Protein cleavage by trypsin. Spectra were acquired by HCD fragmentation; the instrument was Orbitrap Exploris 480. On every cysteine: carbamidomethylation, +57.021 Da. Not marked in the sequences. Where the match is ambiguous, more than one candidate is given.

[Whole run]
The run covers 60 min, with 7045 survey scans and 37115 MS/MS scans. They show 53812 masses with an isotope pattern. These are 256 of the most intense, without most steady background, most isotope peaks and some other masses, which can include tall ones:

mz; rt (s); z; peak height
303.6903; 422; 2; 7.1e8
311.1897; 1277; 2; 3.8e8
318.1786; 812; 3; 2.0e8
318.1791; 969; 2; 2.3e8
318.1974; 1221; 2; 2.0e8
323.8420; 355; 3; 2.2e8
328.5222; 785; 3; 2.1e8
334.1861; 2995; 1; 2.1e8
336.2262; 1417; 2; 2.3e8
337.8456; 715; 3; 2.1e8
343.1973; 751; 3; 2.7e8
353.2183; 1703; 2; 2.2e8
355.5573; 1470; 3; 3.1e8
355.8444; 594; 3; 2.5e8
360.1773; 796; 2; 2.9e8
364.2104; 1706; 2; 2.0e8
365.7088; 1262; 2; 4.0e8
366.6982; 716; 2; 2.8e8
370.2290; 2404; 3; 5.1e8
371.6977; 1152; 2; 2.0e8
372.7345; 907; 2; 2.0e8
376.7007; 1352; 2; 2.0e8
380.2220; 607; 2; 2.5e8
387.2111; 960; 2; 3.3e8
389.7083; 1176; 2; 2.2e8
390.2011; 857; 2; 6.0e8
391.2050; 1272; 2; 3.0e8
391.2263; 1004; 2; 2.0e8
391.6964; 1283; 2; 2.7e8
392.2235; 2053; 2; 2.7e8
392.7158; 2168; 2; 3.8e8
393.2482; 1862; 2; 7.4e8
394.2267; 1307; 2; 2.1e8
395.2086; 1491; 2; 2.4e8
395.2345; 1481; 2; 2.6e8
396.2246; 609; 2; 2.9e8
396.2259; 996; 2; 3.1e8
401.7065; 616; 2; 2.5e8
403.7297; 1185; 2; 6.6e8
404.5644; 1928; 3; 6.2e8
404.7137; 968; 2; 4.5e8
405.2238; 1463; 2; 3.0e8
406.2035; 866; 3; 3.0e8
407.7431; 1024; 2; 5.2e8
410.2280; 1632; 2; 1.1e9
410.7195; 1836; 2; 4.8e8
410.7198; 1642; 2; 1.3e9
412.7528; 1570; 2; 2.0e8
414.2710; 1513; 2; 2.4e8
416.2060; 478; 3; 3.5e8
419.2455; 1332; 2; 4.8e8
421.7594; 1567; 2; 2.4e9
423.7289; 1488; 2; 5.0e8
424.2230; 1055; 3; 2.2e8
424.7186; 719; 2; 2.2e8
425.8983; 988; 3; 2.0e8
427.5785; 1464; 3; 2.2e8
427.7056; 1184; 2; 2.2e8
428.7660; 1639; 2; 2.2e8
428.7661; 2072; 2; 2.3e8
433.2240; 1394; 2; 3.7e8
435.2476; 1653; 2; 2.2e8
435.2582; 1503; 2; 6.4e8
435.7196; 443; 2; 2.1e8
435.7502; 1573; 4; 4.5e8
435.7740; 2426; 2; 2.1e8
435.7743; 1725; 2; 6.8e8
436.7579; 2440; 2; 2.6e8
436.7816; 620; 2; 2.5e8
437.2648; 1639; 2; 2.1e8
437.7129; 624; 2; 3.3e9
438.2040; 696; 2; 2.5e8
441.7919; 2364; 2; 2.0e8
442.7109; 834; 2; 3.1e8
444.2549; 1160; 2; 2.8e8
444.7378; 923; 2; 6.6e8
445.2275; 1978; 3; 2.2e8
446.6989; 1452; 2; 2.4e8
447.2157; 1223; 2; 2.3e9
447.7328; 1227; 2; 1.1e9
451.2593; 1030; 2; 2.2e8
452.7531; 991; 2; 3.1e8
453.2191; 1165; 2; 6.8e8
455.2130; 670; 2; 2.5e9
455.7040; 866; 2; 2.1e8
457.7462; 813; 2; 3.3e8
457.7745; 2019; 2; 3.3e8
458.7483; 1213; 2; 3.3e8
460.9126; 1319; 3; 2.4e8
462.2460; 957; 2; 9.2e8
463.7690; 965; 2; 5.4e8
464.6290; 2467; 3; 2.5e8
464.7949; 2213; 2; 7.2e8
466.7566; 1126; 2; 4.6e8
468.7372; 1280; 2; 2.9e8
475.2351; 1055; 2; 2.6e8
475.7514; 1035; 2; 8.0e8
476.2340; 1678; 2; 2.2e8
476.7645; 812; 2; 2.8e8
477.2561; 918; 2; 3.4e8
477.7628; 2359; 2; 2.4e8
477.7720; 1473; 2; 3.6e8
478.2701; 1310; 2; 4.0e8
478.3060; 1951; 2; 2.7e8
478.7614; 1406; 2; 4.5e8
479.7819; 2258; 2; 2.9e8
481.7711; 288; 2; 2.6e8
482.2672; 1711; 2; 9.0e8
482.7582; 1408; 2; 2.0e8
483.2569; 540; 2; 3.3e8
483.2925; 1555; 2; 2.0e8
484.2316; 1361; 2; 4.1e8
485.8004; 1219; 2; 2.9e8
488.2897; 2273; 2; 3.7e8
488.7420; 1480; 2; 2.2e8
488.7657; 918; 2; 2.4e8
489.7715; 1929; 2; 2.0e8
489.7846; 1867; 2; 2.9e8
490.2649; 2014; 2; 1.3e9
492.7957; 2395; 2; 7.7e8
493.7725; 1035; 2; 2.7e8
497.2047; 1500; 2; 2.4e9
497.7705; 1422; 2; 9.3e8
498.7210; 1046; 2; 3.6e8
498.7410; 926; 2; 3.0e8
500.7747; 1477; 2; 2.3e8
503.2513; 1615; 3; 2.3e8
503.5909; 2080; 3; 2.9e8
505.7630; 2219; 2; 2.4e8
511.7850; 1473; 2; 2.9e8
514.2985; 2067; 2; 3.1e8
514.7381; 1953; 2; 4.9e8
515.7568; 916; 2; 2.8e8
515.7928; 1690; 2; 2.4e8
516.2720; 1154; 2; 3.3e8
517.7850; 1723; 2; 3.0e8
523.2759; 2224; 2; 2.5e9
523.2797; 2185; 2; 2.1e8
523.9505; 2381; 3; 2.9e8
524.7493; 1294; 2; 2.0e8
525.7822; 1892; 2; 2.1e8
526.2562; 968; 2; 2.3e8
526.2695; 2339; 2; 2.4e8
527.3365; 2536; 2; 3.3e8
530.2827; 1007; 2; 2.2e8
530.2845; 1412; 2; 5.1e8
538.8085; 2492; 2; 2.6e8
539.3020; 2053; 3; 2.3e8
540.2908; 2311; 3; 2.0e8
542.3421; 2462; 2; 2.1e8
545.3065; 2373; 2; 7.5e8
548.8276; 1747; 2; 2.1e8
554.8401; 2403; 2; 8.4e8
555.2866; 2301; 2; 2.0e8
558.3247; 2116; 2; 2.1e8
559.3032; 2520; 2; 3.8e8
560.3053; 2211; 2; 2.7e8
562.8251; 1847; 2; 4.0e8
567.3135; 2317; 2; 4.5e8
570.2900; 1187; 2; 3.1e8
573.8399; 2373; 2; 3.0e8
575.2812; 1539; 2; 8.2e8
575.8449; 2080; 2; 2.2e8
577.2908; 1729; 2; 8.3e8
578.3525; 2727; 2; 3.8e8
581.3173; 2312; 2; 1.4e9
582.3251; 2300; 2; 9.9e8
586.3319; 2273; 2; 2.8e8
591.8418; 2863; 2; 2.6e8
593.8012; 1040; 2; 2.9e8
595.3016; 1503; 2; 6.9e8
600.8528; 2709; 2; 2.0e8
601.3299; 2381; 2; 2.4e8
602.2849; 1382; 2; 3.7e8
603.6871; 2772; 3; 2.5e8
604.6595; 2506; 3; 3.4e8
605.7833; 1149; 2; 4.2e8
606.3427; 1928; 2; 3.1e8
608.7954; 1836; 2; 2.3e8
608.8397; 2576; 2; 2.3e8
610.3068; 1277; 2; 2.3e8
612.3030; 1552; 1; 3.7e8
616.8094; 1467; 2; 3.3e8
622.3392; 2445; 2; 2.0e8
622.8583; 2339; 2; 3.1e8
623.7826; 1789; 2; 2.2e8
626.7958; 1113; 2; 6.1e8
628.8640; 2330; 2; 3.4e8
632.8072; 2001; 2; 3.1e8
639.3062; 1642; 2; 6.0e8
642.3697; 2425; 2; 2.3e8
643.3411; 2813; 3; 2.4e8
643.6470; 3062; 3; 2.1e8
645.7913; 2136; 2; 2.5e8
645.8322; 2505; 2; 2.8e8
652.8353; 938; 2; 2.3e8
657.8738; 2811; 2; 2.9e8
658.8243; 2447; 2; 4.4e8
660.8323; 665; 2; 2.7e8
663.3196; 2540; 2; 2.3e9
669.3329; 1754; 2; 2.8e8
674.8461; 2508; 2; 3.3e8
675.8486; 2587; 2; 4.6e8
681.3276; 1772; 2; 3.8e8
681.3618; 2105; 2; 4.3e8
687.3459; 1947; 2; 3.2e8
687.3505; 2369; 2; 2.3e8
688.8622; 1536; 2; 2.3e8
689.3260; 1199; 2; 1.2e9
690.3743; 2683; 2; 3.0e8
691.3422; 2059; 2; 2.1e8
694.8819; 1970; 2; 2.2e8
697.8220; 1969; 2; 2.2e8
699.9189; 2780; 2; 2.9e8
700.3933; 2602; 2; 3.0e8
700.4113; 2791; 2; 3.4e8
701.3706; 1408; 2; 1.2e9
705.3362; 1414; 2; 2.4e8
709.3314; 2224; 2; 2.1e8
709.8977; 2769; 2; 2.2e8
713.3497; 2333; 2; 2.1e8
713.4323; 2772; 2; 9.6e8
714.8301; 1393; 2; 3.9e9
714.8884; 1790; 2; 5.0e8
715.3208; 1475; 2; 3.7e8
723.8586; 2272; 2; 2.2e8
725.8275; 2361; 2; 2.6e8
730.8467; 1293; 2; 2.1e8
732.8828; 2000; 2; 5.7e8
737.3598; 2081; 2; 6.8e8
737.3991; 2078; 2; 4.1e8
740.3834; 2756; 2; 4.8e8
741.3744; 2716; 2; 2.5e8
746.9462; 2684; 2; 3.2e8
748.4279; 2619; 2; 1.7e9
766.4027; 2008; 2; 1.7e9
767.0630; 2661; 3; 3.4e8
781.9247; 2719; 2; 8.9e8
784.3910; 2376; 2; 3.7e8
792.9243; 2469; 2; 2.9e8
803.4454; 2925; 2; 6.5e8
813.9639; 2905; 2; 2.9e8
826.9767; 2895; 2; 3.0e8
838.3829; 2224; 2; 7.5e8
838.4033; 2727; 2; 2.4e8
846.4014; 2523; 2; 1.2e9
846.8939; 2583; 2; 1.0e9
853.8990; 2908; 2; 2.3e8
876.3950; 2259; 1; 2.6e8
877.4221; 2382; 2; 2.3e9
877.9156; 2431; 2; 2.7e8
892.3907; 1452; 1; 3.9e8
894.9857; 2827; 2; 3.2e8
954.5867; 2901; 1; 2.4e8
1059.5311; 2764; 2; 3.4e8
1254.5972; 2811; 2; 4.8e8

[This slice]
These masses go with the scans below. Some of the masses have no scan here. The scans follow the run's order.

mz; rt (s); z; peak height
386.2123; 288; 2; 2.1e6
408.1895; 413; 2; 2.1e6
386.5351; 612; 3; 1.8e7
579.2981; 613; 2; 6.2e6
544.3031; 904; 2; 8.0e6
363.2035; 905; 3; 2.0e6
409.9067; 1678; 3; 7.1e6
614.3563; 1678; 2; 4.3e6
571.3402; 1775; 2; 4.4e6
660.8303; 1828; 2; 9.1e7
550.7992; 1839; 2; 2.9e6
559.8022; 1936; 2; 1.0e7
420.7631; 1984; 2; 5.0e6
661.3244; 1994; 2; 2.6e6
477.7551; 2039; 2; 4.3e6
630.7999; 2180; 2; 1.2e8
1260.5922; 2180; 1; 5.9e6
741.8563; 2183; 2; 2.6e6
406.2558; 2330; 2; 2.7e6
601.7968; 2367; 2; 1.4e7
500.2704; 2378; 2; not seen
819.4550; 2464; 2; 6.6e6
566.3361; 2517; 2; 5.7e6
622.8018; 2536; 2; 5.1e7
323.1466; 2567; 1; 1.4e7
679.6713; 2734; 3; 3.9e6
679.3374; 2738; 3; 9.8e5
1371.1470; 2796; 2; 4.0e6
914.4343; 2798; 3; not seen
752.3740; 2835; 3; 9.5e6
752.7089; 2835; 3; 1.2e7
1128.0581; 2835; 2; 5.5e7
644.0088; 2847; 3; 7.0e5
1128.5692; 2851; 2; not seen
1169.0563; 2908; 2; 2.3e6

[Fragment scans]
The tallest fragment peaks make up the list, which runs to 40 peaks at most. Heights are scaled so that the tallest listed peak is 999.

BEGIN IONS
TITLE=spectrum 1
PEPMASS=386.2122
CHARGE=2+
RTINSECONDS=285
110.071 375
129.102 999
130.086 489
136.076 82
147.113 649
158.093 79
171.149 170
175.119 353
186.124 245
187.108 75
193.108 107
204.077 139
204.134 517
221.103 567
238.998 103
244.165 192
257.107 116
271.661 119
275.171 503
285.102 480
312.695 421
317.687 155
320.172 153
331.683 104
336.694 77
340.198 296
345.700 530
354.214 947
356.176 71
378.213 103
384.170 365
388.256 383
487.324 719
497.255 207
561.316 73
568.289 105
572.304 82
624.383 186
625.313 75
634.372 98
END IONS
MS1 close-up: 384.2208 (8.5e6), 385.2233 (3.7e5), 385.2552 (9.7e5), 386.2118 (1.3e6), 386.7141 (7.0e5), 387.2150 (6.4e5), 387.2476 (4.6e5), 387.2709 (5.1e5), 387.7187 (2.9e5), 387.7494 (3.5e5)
ID: M[Oxidation]HVIAGK
Chance of being right: 0.99
Explained peaks: 129.10 -> y1-H2O | 354.21 -> p-CH4SO(2+) | 487.32 -> y5 | 147.11 -> y1 | 221.10 -> b2-CH4SO | 204.13 -> y2 | 275.17 -> y3 | 130.09 -> y1-NH3 | 285.10 -> b2 | 312.70 -> y6(2+) | 388.26 -> y4 | 110.07 -> imm(H) | 384.17 -> b3 | 186.12 -> y2-H2O | 497.26 -> b4 | 244.17 -> y5(2+) | 624.38 -> y6 | 320.17 -> b3-CH4SO | 257.11 -> a2 | 568.29 -> b5 | 625.31 -> b6 | 187.11 -> y2-NH3 | 561.32 -> b6-CH4SO | 356.18 -> a3

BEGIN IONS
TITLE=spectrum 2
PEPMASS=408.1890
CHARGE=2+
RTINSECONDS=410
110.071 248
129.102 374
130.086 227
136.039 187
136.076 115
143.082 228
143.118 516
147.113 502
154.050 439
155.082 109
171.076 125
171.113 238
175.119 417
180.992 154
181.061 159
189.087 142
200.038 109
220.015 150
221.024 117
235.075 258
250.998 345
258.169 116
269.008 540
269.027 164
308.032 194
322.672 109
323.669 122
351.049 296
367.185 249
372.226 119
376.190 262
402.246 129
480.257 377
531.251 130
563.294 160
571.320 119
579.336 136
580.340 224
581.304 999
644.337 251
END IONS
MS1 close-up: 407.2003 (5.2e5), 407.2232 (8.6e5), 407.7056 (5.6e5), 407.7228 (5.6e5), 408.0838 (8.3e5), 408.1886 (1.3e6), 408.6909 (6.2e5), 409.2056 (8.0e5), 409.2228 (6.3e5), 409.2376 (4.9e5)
ID: SM[Oxidation]TAYAR
Chance of being right: 0.90
Explained peaks: 581.30 -> y5 | 175.12 -> y1 | 480.26 -> y4 | 376.19 -> p-CH4SO(2+) | 235.08 -> b2 | 563.29 -> y5-H2O | 171.08 -> b2-CH4SO | 136.08 -> imm(Y)

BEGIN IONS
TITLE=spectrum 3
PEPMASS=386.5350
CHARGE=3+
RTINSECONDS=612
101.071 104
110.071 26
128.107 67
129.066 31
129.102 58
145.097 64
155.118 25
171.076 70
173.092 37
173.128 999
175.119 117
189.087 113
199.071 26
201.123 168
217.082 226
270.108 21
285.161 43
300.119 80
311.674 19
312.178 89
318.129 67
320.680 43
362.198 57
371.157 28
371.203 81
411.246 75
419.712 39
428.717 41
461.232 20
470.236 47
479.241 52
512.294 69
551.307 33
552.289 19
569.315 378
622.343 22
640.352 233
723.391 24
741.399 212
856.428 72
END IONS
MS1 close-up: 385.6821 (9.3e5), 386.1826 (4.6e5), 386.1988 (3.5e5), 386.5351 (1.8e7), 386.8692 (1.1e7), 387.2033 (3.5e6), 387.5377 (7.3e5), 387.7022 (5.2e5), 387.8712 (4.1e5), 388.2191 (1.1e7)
ID: TVTDTAGTVHR
Chance of being right: 0.99
Explained peaks: 173.13 -> a2 | 569.32 -> y5 | 640.35 -> y6 | 217.08 -> int. TD | 741.40 -> y7 | 201.12 -> b2 | 175.12 -> y1 | 189.09 -> int. TD-CO | 101.07 -> int. AG-CO | 312.18 -> y2 | 371.20 -> y7(2+) | 300.12 -> int. TDT-H2O | 411.25 -> y3 | 856.43 -> y8 | 512.29 -> y4 | 318.13 -> int. TDT | 145.10 -> int. TA-CO | 362.20 -> y7-H2O(2+) | 479.24 -> y9(2+) | 470.24 -> y9-H2O(2+) | 285.16 -> y5(2+) | 320.68 -> y6(2+) | 428.72 -> y8(2+) | 419.71 -> y8-H2O(2+) | 173.09 -> int. TA | 551.31 -> y5-H2O | 129.07 -> int. AG | 110.07 -> imm(H) | 199.07 -> int. TD-H2O | 723.39 -> y7-H2O | 622.34 -> y6-H2O | 311.67 -> y6-H2O(2+) | 552.29 -> y5-NH3

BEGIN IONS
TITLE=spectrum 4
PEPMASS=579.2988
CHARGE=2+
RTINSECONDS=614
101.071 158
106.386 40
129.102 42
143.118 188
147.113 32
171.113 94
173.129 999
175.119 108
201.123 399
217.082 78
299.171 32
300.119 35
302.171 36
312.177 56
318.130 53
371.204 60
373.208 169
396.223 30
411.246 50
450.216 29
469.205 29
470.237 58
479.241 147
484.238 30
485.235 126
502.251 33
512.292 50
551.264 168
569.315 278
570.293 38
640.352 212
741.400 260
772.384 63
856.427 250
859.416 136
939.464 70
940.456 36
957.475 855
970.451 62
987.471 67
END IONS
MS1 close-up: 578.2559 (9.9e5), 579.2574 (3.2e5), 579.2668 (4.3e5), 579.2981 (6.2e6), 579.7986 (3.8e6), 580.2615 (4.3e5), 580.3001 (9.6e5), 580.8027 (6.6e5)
The same neutral mass as scan 3, at another charge and at about the same time. The peaks in common include that scan's y3, y4, y5, y6, y7, y7(2+), y8 and y9(2+).
ID: TVTDTAGTVHR
Chance of being right: 0.99
Explained peaks: 173.13 -> a2 | 957.48 -> y9 | 201.12 -> b2 | 569.32 -> y5 | 741.40 -> y7 | 856.43 -> y8 | 640.35 -> y6 | 479.24 -> y9(2+) | 175.12 -> y1 | 217.08 -> int. TD | 939.46 -> y9-H2O | 371.20 -> y7(2+) | 470.24 -> y9-H2O(2+) | 312.18 -> y2 | 318.13 -> int. TDT | 411.25 -> y3 | 512.29 -> y4 | 570.29 -> p-H2O(2+) | 302.17 -> b3 | 940.46 -> y9-NH3 | 300.12 -> int. TDT-H2O

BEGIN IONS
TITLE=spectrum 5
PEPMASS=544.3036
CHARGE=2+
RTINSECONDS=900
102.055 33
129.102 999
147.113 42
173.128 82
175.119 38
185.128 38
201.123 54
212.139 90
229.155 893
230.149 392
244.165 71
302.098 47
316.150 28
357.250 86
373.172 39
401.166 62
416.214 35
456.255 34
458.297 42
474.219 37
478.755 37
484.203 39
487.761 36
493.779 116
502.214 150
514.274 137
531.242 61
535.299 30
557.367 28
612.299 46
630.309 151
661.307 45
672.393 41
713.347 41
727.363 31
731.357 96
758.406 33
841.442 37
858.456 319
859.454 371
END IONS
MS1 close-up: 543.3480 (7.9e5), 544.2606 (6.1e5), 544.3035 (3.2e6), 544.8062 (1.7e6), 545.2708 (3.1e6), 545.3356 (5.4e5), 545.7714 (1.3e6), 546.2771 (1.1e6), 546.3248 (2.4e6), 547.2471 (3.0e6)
ID: TKGEDVTKPL
Chance of being right: 0.99
Explained peaks: 229.16 -> y2 | 230.15 -> b2 | 859.45 -> b8 | 858.46 -> y8 | 630.31 -> b6 | 493.78 -> y9(2+) | 731.36 -> b7 | 212.14 -> b2-H2O | 357.25 -> y3 | 173.13 -> int. VT-CO | 401.17 -> int. GEDV | 531.24 -> b5 | 201.12 -> int. VT | 302.10 -> int. GED | 612.30 -> b6-H2O | 458.30 -> y4 | 713.35 -> b7-H2O | 672.39 -> y6 | 478.76 -> b9(2+) | 841.44 -> b8-H2O | 416.21 -> b4 | 102.06 -> imm(E) | 535.30 -> p-H2O(2+) | 316.15 -> int. DVT | 557.37 -> y5

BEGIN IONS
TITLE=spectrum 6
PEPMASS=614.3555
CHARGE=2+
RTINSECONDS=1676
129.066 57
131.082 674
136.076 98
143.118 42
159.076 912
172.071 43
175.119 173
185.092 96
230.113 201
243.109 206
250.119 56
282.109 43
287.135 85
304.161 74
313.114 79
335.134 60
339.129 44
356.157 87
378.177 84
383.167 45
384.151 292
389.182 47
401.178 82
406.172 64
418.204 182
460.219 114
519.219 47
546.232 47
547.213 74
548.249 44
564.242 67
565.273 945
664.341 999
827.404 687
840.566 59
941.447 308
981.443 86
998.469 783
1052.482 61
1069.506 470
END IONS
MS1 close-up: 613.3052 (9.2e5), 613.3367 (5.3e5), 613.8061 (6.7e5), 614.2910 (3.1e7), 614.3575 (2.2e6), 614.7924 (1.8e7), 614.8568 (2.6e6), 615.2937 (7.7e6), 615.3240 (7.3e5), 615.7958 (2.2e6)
ID: TGNDPIITLKR
Chance of being right: 0.90
Explained peaks: 159.08 -> b2 | 131.08 -> a2 | 384.15 -> int. GNDP | 175.12 -> y1 | 840.57 -> y7

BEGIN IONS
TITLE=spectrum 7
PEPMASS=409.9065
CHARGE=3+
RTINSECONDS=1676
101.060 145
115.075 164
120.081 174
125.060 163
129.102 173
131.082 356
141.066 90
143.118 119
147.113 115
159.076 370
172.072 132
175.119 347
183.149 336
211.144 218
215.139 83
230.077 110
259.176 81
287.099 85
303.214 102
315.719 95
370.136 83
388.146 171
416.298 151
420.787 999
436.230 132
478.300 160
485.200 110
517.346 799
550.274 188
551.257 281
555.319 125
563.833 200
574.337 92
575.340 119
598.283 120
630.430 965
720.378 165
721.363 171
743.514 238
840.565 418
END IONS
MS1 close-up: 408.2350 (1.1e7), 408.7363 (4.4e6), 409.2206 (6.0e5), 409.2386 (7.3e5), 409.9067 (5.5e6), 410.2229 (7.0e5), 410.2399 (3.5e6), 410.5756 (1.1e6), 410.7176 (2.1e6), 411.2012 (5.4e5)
Same neutral mass as scan 6, in a different charge state and at about the same time. Shared peaks include scan 6's b2, y1 and y7.
ID: TGNDPIITLKR
Chance of being right: 0.99
Explained peaks: 420.79 -> y7(2+) | 630.43 -> y5 | 517.35 -> y4 | 840.57 -> y7 | 159.08 -> b2 | 131.08 -> a2 | 175.12 -> y1 | 183.15 -> int. PI-CO | 743.51 -> y6 | 211.14 -> int. PI | 563.83 -> y10(2+) | 388.15 -> b4 | 478.30 -> y8(2+) | 416.30 -> y3 | 172.07 -> int. GN | 555.32 -> y10-NH3(2+) | 598.28 -> b6 | 230.08 -> int. ND | 485.20 -> b5 | 303.21 -> y2 | 315.72 -> y5(2+) | 141.07 -> b2-H2O | 287.10 -> int. GND | 215.14 -> int. IT | 370.14 -> b4-H2O | 259.18 -> y4(2+)

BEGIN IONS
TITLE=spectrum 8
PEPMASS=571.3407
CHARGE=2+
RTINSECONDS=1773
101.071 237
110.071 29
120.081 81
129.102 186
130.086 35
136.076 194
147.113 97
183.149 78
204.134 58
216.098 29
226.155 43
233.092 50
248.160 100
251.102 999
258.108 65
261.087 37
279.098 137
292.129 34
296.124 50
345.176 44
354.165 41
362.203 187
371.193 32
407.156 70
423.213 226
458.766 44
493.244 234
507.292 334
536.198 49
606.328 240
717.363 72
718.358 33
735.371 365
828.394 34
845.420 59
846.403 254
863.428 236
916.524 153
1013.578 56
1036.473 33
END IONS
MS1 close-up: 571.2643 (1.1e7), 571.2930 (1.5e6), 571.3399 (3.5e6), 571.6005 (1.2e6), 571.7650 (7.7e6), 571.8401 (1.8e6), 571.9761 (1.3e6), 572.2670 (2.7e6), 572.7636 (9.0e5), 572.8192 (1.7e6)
ID: KPPFGIAQVGK
Chance of being right: 0.90
Explained peaks: 507.29 -> y10(2+) | 101.07 -> imm(Q) | 129.10 -> y1-H2O | 916.52 -> y9 | 147.11 -> y1 | 120.08 -> imm(F) | 204.13 -> y2 | 1013.58 -> y10 | 458.77 -> y9(2+) | 226.16 -> b2 | 130.09 -> y1-NH3
Probably co-isolated: DYQELMNTK (2+), giving 248.16 -> y2 | 279.10 -> b2 | 362.20 -> y3 | 407.16 -> b3 | 493.24 -> y4 | 536.20 -> b4 | 606.33 -> y5 | 735.37 -> y6 | 863.43 -> y7

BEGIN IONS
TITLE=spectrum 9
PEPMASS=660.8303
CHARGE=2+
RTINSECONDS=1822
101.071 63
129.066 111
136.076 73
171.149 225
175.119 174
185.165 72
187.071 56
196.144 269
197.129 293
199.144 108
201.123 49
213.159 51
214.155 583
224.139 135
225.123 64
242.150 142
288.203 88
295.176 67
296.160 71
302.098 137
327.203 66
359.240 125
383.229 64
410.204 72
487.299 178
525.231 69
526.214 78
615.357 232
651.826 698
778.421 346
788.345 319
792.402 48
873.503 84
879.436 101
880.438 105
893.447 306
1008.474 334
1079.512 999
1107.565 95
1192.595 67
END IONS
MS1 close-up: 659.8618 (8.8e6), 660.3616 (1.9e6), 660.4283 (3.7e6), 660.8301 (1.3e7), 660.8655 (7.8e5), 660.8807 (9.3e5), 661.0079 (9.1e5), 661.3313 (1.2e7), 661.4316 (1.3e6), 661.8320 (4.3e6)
ID: QIADDYQQALR
Chance of being right: 0.99
Explained peaks: 1079.51 -> y9 | 651.83 -> p-H2O(2+) | 214.16 -> a2 | 778.42 -> y6 | 1008.47 -> y8 | 893.45 -> y7 | 615.36 -> y5 | 487.30 -> y4 | 175.12 -> y1 | 242.15 -> b2 | 302.10 -> int. ADD | 224.14 -> b2-H2O | 359.24 -> y3 | 288.20 -> y2 | 526.21 -> b5-NH3 | 136.08 -> imm(Y) | 410.20 -> b4-H2O | 296.16 -> b3-NH3 | 525.23 -> b5-H2O | 295.18 -> b3-H2O | 1192.60 -> y10 | 225.12 -> b2-NH3 | 101.07 -> a1 | 187.07 -> int. AD

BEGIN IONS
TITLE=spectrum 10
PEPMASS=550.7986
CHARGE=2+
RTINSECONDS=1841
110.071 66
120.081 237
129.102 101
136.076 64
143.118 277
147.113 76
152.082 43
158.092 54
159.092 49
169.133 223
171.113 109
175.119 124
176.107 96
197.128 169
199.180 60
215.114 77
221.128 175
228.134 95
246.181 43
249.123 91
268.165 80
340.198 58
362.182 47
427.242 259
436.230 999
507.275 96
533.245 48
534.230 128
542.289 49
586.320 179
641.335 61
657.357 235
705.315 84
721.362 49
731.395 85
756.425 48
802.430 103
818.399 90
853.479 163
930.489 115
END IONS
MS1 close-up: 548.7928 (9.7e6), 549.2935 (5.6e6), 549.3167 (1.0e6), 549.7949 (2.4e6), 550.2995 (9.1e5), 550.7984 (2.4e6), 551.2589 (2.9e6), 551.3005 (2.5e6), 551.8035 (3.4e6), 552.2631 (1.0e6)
ID: GLGAAGDVVDVK
Chance of being right: 0.99
Explained peaks: 143.12 -> a2 | 930.49 -> y10 | 171.11 -> b2 | 802.43 -> y8 | 129.10 -> y1-H2O | 228.13 -> b3 | 731.40 -> y7 | 147.11 -> y1 | 542.29 -> p-NH3(2+) | 246.18 -> y2

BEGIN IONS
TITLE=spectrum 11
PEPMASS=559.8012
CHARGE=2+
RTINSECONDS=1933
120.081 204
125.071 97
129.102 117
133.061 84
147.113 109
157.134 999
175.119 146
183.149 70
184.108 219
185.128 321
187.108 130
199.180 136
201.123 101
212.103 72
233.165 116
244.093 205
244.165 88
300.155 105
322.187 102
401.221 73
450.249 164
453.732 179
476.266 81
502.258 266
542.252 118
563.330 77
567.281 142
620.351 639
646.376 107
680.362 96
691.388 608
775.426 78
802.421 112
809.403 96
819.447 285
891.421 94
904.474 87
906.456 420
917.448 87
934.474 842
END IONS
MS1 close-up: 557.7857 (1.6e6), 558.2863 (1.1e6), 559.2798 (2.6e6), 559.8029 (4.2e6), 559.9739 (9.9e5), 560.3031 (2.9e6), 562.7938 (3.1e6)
ID: AIDQAGIQFR
Chance of being right: 0.99
Explained peaks: 157.13 -> a2 | 934.47 -> y8 | 620.35 -> y5 | 691.39 -> y6 | 185.13 -> b2 | 819.45 -> y7 | 244.09 -> int. DQ | 120.08 -> imm(F) | 450.25 -> y3 | 175.12 -> y1 | 802.42 -> y7-NH3 | 300.16 -> b3 | 322.19 -> y2 | 917.45 -> y8-NH3 | 563.33 -> y4

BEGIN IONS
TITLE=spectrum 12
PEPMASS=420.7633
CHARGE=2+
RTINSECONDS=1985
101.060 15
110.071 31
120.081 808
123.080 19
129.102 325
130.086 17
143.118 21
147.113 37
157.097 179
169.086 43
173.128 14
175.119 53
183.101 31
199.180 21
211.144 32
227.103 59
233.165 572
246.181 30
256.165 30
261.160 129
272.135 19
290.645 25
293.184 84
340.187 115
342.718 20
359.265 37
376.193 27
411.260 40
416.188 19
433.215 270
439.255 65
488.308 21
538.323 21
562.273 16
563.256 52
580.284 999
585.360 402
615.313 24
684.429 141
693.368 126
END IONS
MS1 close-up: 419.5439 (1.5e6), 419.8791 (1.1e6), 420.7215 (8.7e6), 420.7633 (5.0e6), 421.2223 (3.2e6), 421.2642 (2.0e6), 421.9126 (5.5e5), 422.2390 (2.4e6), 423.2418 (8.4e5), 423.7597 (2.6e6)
ID: GVVPQ[Deamidated]LVK
Chance of being right: 0.99
Explained peaks: 585.36 -> y5 | 129.10 -> a2 | 157.10 -> b2 | 684.43 -> y6 | 340.19 -> int. PQ[Deamidated]L | 293.18 -> y5(2+) | 439.26 -> int. VPQ[Deamidated]L | 147.11 -> y1 | 359.27 -> y3 | 246.18 -> y2 | 256.17 -> b3 | 488.31 -> y4 | 342.72 -> y6(2+) | 130.09 -> y1-NH3

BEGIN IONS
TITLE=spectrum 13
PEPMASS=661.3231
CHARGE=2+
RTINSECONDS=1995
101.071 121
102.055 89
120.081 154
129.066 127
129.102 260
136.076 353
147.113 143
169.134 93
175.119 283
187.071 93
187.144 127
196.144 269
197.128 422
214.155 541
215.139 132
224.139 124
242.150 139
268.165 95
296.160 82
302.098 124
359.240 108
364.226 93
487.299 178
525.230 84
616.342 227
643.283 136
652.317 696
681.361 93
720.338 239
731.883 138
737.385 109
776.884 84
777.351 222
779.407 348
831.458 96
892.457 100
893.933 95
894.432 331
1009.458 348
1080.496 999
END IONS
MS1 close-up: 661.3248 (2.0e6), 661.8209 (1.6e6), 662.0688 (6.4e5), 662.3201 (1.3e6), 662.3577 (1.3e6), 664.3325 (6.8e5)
Compared with scan 9, the neutral mass is about 0.99 Da heavier. The peaks in common include scan 9's b2, y1, y3 and y4. Shifted by that mass: that scan's y5 to 616.34, y6 to 779.41, y7 to 894.43, y8 to 1009.46, y9 to 1080.50.
ID: QIADDYQ[Deamidated]QALR
Chance of being right: 0.95
Explained peaks: 1080.50 -> y9 | 652.32 -> p-H2O(2+) | 214.16 -> a2 | 136.08 -> imm(Y) | 779.41 -> y6 | 1009.46 -> y8 | 894.43 -> y7 | 175.12 -> y1 | 616.34 -> y5 | 487.30 -> y4 | 242.15 -> b2 | 224.14 -> b2-H2O | 302.10 -> int. ADD | 101.07 -> a1 | 359.24 -> y3 | 187.07 -> int. AD | 525.23 -> b5-H2O | 296.16 -> b3-NH3

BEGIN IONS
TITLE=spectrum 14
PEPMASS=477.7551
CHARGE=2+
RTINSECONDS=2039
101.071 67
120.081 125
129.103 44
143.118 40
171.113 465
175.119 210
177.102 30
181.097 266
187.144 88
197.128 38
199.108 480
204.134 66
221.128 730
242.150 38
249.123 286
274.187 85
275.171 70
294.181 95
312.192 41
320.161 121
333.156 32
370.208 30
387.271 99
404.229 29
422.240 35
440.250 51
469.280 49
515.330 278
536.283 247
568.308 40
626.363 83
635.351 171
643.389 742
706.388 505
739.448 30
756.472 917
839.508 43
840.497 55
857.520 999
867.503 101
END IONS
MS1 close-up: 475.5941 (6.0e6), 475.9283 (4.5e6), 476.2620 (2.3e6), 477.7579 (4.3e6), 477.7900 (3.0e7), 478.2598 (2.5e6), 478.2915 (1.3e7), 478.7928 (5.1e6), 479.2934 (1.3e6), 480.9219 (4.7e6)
ID: TFAVGGFAGK
Chance of being right: 0.99
Explained peaks: 221.13 -> a2 | 706.39 -> y8 | 249.12 -> b2 | 536.28 -> y6 | 635.35 -> y7 | 120.08 -> imm(F) | 320.16 -> b3 | 275.17 -> y3 | 204.13 -> y2 | 129.10 -> y1-H2O | 422.24 -> y4 | 333.16 -> int. GGFA | 404.23 -> y4-H2O
Probably co-isolated: PTIQQLVR (2+), giving 175.12 -> y1 | 199.11 -> b2 | 274.19 -> y2 | 312.19 -> b3 | 387.27 -> y3 | 440.25 -> b4 | 515.33 -> y4 | 568.31 -> b5 | 643.39 -> y5 | 756.47 -> y6 | 857.52 -> y7

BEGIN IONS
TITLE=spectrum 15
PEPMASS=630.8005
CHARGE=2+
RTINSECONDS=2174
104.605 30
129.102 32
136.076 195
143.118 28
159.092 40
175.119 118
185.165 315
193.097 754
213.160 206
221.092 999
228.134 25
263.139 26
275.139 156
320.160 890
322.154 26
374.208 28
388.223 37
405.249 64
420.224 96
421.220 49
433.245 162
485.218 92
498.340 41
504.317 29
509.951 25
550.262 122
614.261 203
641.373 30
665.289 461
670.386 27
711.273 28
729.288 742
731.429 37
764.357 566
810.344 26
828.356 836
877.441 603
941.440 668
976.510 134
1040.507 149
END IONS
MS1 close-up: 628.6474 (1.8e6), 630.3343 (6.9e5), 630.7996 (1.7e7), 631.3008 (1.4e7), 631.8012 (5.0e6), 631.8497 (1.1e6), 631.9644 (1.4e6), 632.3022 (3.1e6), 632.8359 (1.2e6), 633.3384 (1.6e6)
ID: GYVLVDEYM[Oxidation]R
Chance of being right: 0.99
Explained peaks: 221.09 -> b2 | 320.16 -> b3 | 828.36 -> y6 | 193.10 -> a2 | 729.29 -> y5 | 941.44 -> y7 | 877.44 -> y7-CH4SO | 764.36 -> y6-CH4SO | 665.29 -> y5-CH4SO | 185.17 -> int. VL-CO | 213.16 -> int. VL | 614.26 -> y4 | 136.08 -> imm(Y) | 433.25 -> b4 | 1040.51 -> y8 | 976.51 -> y8-CH4SO | 550.26 -> y4-CH4SO | 175.12 -> y1 | 485.22 -> y3 | 405.25 -> a4 | 421.22 -> y3-CH4SO | 711.27 -> y5-H2O | 322.15 -> y2 | 810.34 -> y6-H2O | 263.14 -> int. YV

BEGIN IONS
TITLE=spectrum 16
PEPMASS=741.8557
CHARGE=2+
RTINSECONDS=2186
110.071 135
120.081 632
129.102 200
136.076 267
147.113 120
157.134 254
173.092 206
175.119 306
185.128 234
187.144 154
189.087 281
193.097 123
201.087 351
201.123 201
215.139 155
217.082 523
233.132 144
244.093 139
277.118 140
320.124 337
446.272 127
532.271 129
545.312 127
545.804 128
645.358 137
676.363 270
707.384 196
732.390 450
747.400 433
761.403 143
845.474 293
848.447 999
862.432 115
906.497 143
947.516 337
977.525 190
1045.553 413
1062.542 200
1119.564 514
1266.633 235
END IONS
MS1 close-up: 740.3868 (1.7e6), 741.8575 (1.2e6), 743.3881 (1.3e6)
ID: SEFGDVTATETGLR
Chance of being right: 0.99
Explained peaks: 848.45 -> y8 | 120.08 -> imm(F) | 217.08 -> b2 | 1119.56 -> y11 | 747.40 -> y7 | 320.12 -> int. FGD | 947.52 -> y9 | 175.12 -> y1 | 189.09 -> a2 | 676.36 -> y6 | 1266.63 -> y12 | 173.09 -> int. TA | 201.12 -> int. VT | 1062.54 -> y10 | 277.12 -> int. EF | 446.27 -> y4

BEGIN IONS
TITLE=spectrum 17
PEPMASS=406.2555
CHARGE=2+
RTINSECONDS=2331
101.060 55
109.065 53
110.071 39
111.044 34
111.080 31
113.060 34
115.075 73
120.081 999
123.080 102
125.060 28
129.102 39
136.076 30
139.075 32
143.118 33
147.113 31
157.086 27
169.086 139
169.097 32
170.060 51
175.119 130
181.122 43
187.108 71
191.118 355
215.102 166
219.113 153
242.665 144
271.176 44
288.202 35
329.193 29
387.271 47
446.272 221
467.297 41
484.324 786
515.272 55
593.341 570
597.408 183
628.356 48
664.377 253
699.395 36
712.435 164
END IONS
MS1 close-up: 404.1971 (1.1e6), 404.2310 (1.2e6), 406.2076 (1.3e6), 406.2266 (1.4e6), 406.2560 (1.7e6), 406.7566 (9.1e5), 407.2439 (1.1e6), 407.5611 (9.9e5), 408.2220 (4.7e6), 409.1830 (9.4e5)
ID: VDIPVLR
Chance of being right: 0.99
Explained peaks: 484.32 -> y4 | 597.41 -> y5 | 215.10 -> b2 | 712.44 -> y6 | 242.67 -> y4(2+) | 175.12 -> y1 | 187.11 -> a2 | 387.27 -> y3 | 271.18 -> y2-NH3 | 467.30 -> y4-NH3 | 288.20 -> y2

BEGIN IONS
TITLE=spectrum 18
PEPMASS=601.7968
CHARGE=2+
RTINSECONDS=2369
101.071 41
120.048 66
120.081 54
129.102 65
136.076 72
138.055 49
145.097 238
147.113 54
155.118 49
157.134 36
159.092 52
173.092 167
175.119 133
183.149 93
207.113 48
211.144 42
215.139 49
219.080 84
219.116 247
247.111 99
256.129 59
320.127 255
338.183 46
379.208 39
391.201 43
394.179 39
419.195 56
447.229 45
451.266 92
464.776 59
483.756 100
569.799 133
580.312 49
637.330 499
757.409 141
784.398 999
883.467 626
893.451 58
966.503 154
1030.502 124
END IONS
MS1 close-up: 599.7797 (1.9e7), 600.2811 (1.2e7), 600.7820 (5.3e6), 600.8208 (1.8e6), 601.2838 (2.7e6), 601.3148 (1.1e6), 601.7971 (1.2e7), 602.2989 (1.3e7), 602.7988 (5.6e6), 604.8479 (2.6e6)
ID: TAM[Oxidation]VFGELYR
Chance of being right: 0.99
Explained peaks: 784.40 -> y6 | 883.47 -> y7 | 637.33 -> y5 | 320.13 -> b3 | 219.12 -> int. M[Oxidation]V-CO | 145.10 -> a2 | 173.09 -> b2 | 966.50 -> y8-CH4SO | 569.80 -> p-CH4SO(2+) | 175.12 -> y1 | 1030.50 -> y8 | 247.11 -> int. M[Oxidation]V | 451.27 -> y3 | 219.08 -> int. AM[Oxidation] | 136.08 -> imm(Y) | 256.13 -> b3-CH4SO | 419.20 -> b4 | 120.08 -> imm(F) | 580.31 -> y4 | 338.18 -> y2 | 391.20 -> a4 | 394.18 -> int. M[Oxidation]VF

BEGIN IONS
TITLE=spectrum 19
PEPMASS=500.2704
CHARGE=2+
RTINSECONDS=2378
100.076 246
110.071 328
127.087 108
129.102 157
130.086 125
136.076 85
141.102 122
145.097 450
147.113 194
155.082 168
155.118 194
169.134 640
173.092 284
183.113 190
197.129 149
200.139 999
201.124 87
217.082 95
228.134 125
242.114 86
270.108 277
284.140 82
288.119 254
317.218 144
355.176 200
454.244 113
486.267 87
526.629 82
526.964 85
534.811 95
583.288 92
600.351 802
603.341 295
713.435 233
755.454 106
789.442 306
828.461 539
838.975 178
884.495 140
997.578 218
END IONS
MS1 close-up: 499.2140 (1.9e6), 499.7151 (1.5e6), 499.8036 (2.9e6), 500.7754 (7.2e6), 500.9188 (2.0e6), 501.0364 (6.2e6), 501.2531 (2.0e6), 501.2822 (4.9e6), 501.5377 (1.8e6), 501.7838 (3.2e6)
ID: not identified

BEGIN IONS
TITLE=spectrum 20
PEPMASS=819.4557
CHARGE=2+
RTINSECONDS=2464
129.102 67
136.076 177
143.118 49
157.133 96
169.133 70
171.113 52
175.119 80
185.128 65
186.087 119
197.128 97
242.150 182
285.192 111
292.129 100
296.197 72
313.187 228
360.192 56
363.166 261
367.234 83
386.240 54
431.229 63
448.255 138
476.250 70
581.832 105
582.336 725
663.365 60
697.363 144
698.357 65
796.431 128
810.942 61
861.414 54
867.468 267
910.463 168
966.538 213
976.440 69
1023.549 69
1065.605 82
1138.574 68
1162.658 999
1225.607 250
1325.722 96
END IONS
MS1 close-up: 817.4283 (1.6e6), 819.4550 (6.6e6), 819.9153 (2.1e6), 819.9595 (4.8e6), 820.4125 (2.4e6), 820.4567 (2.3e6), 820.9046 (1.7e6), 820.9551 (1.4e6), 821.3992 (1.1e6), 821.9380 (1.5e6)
ID: AIGAYPVVAVDPAPAAR
Chance of being right: 0.99
Explained peaks: 1162.66 -> y12 | 582.34 -> y6 | 867.47 -> y9 | 313.19 -> b4 | 966.54 -> y10 | 242.15 -> b3 | 136.08 -> imm(Y) | 697.36 -> y7 | 448.26 -> a5 | 796.43 -> y8 | 285.19 -> a4 | 581.83 -> y12(2+) | 292.13 -> int. GAY | 197.13 -> int. PV | 157.13 -> a2 | 1325.72 -> y13 | 367.23 -> int. PVVA | 1065.61 -> y11 | 175.12 -> y1 | 296.20 -> int. PVV | 476.25 -> b5 | 169.13 -> int. PV-CO | 185.13 -> b2 | 431.23 -> int. AYPV | 810.94 -> p-NH3(2+) | 663.37 -> y13(2+) | 360.19 -> int. YPV | 171.11 -> int. IG | 143.12 -> int. IG-CO

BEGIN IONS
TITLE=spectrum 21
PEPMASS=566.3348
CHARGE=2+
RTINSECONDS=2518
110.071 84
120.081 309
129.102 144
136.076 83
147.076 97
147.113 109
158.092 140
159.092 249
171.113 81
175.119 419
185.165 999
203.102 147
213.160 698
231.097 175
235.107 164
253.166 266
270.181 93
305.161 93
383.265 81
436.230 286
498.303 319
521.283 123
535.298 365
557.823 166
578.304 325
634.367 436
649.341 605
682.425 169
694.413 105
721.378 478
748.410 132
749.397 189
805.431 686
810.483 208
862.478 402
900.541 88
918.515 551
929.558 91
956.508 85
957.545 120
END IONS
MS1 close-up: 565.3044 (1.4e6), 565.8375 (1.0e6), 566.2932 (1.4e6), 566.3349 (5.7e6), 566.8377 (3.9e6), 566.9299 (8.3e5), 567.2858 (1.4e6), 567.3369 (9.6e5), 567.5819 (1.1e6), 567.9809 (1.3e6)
ID: LRLDLAQFR
Chance of being right: 0.99
Explained peaks: 634.37 -> y5 | 175.12 -> y1 | 862.48 -> y7 | 498.30 -> b4 | 120.08 -> imm(F) | 253.17 -> b2-NH3 | 810.48 -> b7 | 749.40 -> y6 | 682.43 -> b6 | 557.82 -> p-NH3(2+) | 158.09 -> y1-NH3 | 521.28 -> y4 | 957.55 -> b8 | 305.16 -> y2-NH3 | 929.56 -> a8

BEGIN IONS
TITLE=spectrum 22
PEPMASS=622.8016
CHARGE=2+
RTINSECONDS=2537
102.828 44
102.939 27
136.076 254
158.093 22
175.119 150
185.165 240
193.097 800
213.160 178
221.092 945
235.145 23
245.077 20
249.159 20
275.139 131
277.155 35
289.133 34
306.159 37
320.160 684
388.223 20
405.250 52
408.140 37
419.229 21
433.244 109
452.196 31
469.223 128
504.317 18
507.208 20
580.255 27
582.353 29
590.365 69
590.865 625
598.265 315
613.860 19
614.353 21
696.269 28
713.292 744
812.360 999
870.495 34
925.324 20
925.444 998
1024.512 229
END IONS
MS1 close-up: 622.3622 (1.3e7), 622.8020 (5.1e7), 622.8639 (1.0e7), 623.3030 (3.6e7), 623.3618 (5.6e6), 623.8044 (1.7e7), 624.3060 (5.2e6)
Against scan 15, the neutral mass is about 16.00 Da lighter. The peaks in common include scan 15's b2, b3, b4 and y1. Shifted by that mass: scan 15's y2 to 306.16, y3 to 469.22, y4 to 598.27, y5 to 713.29, y6 to 812.36.
ID: GYVLVDEYMR
Chance of being right: 0.99
Explained peaks: 812.36 -> y6 | 925.44 -> y7 | 221.09 -> b2 | 193.10 -> a2 | 713.29 -> y5 | 320.16 -> b3 | 598.27 -> y4 | 136.08 -> imm(Y) | 185.17 -> int. VL-CO | 1024.51 -> y8 | 213.16 -> int. VL | 175.12 -> y1 | 469.22 -> y3 | 433.24 -> b4 | 405.25 -> a4 | 408.14 -> int. DEY | 306.16 -> y2 | 289.13 -> y2-NH3 | 452.20 -> y3-NH3 | 696.27 -> y5-NH3 | 580.26 -> y4-H2O | 158.09 -> y1-NH3 | 245.08 -> int. DE | 507.21 -> int. VDEY

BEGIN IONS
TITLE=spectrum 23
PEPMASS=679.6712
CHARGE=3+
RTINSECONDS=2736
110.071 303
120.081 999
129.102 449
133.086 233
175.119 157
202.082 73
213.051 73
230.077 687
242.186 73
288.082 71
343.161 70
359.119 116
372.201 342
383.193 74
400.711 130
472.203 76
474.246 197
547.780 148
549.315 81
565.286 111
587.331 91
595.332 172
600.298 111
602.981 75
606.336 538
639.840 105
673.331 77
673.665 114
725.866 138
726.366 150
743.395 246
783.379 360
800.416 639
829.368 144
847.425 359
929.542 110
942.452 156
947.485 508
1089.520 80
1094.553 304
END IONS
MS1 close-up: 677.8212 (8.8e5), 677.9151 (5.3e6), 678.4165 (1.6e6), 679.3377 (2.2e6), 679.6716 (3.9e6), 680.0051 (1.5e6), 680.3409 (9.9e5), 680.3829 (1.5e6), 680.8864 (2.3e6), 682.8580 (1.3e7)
ID: DNLKDGDALFFGHGFNIR via the M+1 peak
Chance of being right: 0.99
Explained peaks: 120.08 -> imm(F) | 230.08 -> b2 | 800.42 -> y7 | 606.34 -> y5 | 947.49 -> y8 | 783.38 -> y14(2+) | 847.43 -> y15(2+) | 372.20 -> y6(2+) | 1094.55 -> y9 | 110.07 -> imm(H) | 743.40 -> y6 | 474.25 -> y8(2+) | 175.12 -> y1 | 942.45 -> b9 | 726.37 -> y6-NH3 | 547.78 -> y9(2+) | 829.37 -> b8 | 725.87 -> y13(2+) | 400.71 -> y7(2+) | 359.12 -> int. DGDA | 673.67 -> p-NH3(3+) | 565.29 -> y15(3+) | 639.84 -> y11(2+) | 549.32 -> y4 | 1089.52 -> b10 | 673.33 -> p-H2O(3+) | 602.98 -> y16(3+) | 242.19 -> int. LK | 213.05 -> b2-NH3 | 202.08 -> a2 | 288.08 -> int. DGD | 343.16 -> b3

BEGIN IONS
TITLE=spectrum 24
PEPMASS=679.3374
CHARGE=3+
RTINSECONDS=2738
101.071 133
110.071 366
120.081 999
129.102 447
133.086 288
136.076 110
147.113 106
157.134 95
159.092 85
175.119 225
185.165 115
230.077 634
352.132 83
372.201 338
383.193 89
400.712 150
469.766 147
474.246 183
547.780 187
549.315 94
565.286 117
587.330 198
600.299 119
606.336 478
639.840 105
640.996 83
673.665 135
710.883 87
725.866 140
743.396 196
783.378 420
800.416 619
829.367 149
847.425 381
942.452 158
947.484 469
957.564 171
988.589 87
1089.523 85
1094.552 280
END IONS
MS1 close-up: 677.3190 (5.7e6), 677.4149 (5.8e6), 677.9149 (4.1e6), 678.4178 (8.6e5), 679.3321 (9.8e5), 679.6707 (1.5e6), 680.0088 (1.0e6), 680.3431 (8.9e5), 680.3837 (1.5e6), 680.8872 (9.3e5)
ID: DNLKDGDALFFGHGFNIR
Chance of being right: 0.99
Explained peaks: 120.08 -> imm(F) | 230.08 -> b2 | 800.42 -> y7 | 606.34 -> y5 | 947.48 -> y8 | 783.38 -> y14(2+) | 847.43 -> y15(2+) | 110.07 -> imm(H) | 372.20 -> y6(2+) | 1094.55 -> y9 | 175.12 -> y1 | 743.40 -> y6 | 547.78 -> y9(2+) | 474.25 -> y8(2+) | 942.45 -> b9 | 400.71 -> y7(2+) | 829.37 -> b8 | 725.87 -> y13(2+) | 673.67 -> p-NH3(3+) | 565.29 -> y15(3+) | 639.84 -> y11(2+) | 549.32 -> y4 | 1089.52 -> b10 | 641.00 -> y17(3+)

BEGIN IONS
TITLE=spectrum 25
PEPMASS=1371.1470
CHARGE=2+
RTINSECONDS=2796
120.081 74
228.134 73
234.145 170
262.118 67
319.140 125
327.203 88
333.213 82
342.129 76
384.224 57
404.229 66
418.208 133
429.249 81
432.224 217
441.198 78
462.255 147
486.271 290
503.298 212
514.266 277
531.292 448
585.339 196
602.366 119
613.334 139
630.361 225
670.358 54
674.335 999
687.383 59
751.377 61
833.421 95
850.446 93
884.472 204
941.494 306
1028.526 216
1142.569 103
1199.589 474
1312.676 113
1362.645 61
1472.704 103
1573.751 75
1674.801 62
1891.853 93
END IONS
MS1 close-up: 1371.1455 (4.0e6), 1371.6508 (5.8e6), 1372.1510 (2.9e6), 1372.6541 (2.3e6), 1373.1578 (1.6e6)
ID: VGFNLVGYGCTTCIGNSGPLPDEVSK
Chance of being right: 0.99
Explained peaks: 674.34 -> y6 | 1199.59 -> y12 | 531.29 -> b5 | 941.49 -> y9 | 514.27 -> b5-NH3 | 630.36 -> b6 | 432.22 -> int. GFNL | 1028.53 -> y10 | 503.30 -> a5 | 884.47 -> y8 | 234.15 -> y2 | 462.26 -> y4 | 613.33 -> b6-NH3 | 418.21 -> b4 | 319.14 -> int. GFN | 602.37 -> a6 | 1312.68 -> y13 | 1472.70 -> y14 | 1142.57 -> y11 | 833.42 -> b8-NH3 | 850.45 -> b8 | 1891.85 -> y18 | 327.20 -> int. NLV | 333.21 -> y3 | 441.20 -> int. PDEV | 342.13 -> int. PDE | 1573.75 -> y15 | 120.08 -> imm(F) | 228.13 -> int. NL | 262.12 -> int. FN | 1674.80 -> y16 | 1362.65 -> p-NH3(2+) | 687.38 -> b7 | 384.22 -> int. NLVG | 670.36 -> b7-NH3

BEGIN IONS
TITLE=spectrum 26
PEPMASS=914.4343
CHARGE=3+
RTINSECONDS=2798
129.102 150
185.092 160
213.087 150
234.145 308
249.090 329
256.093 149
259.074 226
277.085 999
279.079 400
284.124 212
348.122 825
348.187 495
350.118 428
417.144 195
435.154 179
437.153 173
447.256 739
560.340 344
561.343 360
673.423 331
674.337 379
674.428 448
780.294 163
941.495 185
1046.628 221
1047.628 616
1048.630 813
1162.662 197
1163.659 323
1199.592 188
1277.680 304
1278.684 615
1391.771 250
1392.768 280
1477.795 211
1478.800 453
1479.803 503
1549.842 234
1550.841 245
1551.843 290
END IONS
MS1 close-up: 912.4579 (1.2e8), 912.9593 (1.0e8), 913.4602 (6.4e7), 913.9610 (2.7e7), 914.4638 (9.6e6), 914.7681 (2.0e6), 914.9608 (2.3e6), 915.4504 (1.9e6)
Same neutral mass as scan 25, at another charge and at about the same time. Shared peaks include that scan's y2, y6, y9 and y12.
ID: VGFNLVGYGCTTCIGNSGPLPDEVSK
Chance of being right: 0.60
Could also be: another sequence or form (confidence 0.40)
Explained peaks: 674.34 -> y6 | 234.15 -> y2 | 1199.59 -> y12 | 941.50 -> y9 | 129.10 -> a2

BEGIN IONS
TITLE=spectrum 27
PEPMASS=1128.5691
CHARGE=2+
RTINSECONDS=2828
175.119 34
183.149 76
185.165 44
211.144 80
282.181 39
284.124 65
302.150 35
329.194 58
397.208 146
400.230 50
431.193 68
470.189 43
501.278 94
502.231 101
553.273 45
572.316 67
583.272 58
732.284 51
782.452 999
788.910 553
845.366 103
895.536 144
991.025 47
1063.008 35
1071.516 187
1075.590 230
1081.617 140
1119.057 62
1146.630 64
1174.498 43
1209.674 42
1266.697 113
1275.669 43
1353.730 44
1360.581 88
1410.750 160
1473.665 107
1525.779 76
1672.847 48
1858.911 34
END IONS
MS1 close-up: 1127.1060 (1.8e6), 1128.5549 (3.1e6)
ID: LPADGEFDGSGQWIPLATAGPR via the M+1 peak
Chance of being right: 0.90
Explained peaks: 782.45 -> y8 | 1071.52 -> y21(2+) | 1410.75 -> y14 | 397.21 -> b4 | 895.54 -> y9 | 1081.62 -> y10 | 1266.70 -> y12 | 1473.67 -> b14 | 845.37 -> b8 | 501.28 -> y5 | 1360.58 -> b13 | 211.14 -> b2 | 1525.78 -> y15 | 183.15 -> a2 | 572.32 -> y6 | 284.12 -> int. PAD | 1119.06 -> p-H2O(2+) | 583.27 -> b6 | 329.19 -> y3 | 400.23 -> y4 | 1672.85 -> y16 | 1353.73 -> y13 | 1174.50 -> b12 | 470.19 -> int. PADGE | 1209.67 -> y11 | 282.18 -> b3 | 1063.01 -> y21-NH3(2+) | 1858.91 -> y18 | 175.12 -> y1

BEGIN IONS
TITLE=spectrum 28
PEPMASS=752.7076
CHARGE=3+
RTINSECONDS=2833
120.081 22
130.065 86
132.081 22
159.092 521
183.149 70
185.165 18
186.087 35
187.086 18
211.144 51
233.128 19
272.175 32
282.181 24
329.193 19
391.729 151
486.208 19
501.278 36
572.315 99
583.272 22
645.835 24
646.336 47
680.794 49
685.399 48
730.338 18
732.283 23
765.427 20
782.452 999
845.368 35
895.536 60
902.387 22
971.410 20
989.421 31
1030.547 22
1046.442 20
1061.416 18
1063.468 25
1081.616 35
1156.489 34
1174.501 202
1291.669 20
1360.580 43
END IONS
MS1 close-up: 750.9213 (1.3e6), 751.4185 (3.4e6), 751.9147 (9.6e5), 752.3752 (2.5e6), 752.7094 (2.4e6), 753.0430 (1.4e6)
ID: LPADGEFDGSGQWIPLATAGPR via the M+1 peak
Chance of being right: 0.98
Explained peaks: 782.45 -> y8 | 159.09 -> imm(W) | 1174.50 -> b12 | 391.73 -> y8(2+) | 572.32 -> y6 | 183.15 -> a2 | 895.54 -> y9 | 211.14 -> b2 | 685.40 -> y7 | 1360.58 -> b13 | 501.28 -> y5 | 1081.62 -> y10 | 186.09 -> int. GQ | 845.37 -> b8 | 1156.49 -> b12-H2O | 272.18 -> y2 | 989.42 -> b10 | 282.18 -> b3 | 583.27 -> b6 | 120.08 -> imm(F) | 902.39 -> b9 | 765.43 -> y8-NH3 | 1046.44 -> b11 | 971.41 -> b10-H2O | 329.19 -> y3 | 730.34 -> b7

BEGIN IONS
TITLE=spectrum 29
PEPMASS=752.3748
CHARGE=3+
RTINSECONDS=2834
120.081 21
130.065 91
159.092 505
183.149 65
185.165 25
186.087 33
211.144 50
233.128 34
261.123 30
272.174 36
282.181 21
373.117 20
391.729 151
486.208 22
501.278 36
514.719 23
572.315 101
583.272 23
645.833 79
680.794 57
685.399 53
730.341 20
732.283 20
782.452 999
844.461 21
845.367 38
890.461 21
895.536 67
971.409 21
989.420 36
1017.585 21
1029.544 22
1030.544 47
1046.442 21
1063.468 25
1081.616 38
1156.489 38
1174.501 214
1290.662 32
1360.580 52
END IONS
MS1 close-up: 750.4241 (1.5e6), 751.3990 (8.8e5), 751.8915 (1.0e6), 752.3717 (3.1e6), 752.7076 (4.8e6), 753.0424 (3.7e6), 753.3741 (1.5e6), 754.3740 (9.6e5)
ID: LPADGEFDGSGQWIPLATAGPR
Chance of being right: 0.98
Explained peaks: 782.45 -> y8 | 159.09 -> imm(W) | 1174.50 -> b12 | 391.73 -> y8(2+) | 572.32 -> y6 | 895.54 -> y9 | 183.15 -> a2 | 685.40 -> y7 | 1360.58 -> b13 | 211.14 -> b2 | 1156.49 -> b12-H2O | 1081.62 -> y10 | 845.37 -> b8 | 989.42 -> b10 | 501.28 -> y5 | 272.17 -> y2 | 186.09 -> int. GQ | 583.27 -> b6 | 971.41 -> b10-H2O | 1046.44 -> b11 | 120.08 -> imm(F) | 282.18 -> b3 | 730.34 -> b7

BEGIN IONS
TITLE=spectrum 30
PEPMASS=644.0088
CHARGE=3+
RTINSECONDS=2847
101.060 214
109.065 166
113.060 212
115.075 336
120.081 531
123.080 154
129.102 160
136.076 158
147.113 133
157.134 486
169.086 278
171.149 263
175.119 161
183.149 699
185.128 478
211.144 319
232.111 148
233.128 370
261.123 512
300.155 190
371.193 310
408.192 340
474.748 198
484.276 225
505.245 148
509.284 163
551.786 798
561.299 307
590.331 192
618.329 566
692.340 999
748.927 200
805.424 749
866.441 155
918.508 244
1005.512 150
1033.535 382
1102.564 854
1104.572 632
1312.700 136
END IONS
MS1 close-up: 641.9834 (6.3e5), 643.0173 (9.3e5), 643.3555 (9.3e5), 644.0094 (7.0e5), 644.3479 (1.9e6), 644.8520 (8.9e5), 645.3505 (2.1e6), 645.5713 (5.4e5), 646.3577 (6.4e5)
ID: no peptide assigned

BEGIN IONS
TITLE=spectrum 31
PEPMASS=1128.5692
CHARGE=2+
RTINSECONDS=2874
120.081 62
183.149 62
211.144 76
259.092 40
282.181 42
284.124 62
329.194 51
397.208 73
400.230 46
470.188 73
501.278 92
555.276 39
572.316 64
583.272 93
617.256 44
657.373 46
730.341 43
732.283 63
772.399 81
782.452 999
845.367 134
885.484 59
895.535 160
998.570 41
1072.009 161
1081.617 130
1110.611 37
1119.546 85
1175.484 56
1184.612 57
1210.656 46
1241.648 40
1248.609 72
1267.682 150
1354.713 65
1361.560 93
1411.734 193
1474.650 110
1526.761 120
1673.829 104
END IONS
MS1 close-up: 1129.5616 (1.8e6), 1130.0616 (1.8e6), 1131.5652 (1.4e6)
Against scan 29, this peptide measures about 1.02 Da heavier. Recurring here: that scan's b6, b7, b8, y5, y6, y8, y9 and y10.
ID: LPADGEFDGSGQ[Deamidated]WIPLATAGPR
Chance of being right: 0.90
Explained peaks: 782.45 -> y8 | 1411.73 -> y14 | 1072.01 -> y21(2+) | 895.54 -> y9 | 1267.68 -> y12 | 845.37 -> b8 | 1081.62 -> y10 | 1526.76 -> y15 | 1474.65 -> b14 | 1673.83 -> y16 | 1361.56 -> b13 | 583.27 -> b6 | 501.28 -> y5 | 1119.55 -> p-H2O(2+) | 211.14 -> b2 | 470.19 -> int. PADGE | 397.21 -> b4 | 1354.71 -> y13 | 572.32 -> y6 | 120.08 -> imm(F) | 183.15 -> a2 | 284.12 -> int. PAD | 1175.48 -> b12 | 329.19 -> y3 | 400.23 -> y4 | 1210.66 -> y11 | 617.26 -> int. PADGEF | 730.34 -> b7 | 282.18 -> b3 | 555.28 -> a6

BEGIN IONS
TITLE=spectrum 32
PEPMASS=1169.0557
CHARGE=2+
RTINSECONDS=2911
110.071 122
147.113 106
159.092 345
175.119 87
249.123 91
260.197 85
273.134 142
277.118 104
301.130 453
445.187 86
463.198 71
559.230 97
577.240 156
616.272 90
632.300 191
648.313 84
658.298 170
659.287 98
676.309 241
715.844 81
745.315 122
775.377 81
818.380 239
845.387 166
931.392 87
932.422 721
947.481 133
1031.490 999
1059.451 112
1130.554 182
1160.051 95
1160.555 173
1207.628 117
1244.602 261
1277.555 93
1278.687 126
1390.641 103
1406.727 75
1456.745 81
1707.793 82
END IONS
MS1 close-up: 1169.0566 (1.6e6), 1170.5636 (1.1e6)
ID: HYSVEEWQAFINNSSADVLK
Chance of being right: 0.99
Explained peaks: 932.42 -> b16(2+) | 301.13 -> b2 | 159.09 -> imm(W) | 1160.56 -> p-NH3(2+) | 273.13 -> a2 | 947.48 -> y9 | 110.07 -> imm(H) | 745.32 -> b6 | 1207.63 -> y11 | 1059.45 -> b8 | 147.11 -> y1 | 1390.64 -> b11 | 1160.05 -> p-H2O(2+) | 1277.56 -> b10 | 616.27 -> b5 | 931.39 -> b7 | 260.20 -> y2 | 1406.73 -> y13

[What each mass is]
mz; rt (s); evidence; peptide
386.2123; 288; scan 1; M[Oxidation]HVIAGK
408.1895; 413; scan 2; SM[Oxidation]TAYAR
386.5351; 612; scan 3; TVTDTAGTVHR
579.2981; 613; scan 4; TVTDTAGTVHR
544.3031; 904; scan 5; TKGEDVTKPL
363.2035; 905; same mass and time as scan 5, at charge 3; TKGEDVTKPL
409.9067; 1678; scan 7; TGNDPIITLKR
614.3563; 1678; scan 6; TGNDPIITLKR
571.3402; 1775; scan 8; KPPFGIAQVGK
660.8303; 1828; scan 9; QIADDYQQALR
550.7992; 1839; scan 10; GLGAAGDVVDVK
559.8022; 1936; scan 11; AIDQAGIQFR
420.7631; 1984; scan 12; GVVPQ[Deamidated]LVK
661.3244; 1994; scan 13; QIADDYQ[Deamidated]QALR
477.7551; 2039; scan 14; TFAVGGFAGK
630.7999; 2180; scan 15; GYVLVDEYM[Oxidation]R
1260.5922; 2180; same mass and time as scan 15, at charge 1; GYVLVDEYM[Oxidation]R
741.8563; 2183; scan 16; SEFGDVTATETGLR
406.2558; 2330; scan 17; VDIPVLR
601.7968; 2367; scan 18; TAM[Oxidation]VFGELYR
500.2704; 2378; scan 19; no label
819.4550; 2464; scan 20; AIGAYPVVAVDPAPAAR
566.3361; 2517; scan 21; LRLDLAQFR
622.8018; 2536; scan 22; GYVLVDEYMR
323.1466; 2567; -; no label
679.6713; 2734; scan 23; DNLKDGDALFFGHGFNIR via the M+1 peak
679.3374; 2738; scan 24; DNLKDGDALFFGHGFNIR
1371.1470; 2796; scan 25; VGFNLVGYGCTTCIGNSGPLPDEVSK
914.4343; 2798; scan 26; VGFNLVGYGCTTCIGNSGPLPDEVSK (uncertain)
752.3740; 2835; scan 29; LPADGEFDGSGQWIPLATAGPR
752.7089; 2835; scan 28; LPADGEFDGSGQWIPLATAGPR via the M+1 peak
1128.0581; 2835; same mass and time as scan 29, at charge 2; LPADGEFDGSGQWIPLATAGPR
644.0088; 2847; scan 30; no label
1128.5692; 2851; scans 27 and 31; LPADGEFDGSGQ[Deamidated]WIPLATAGPR
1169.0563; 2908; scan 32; HYSVEEWQAFINNSSADVLK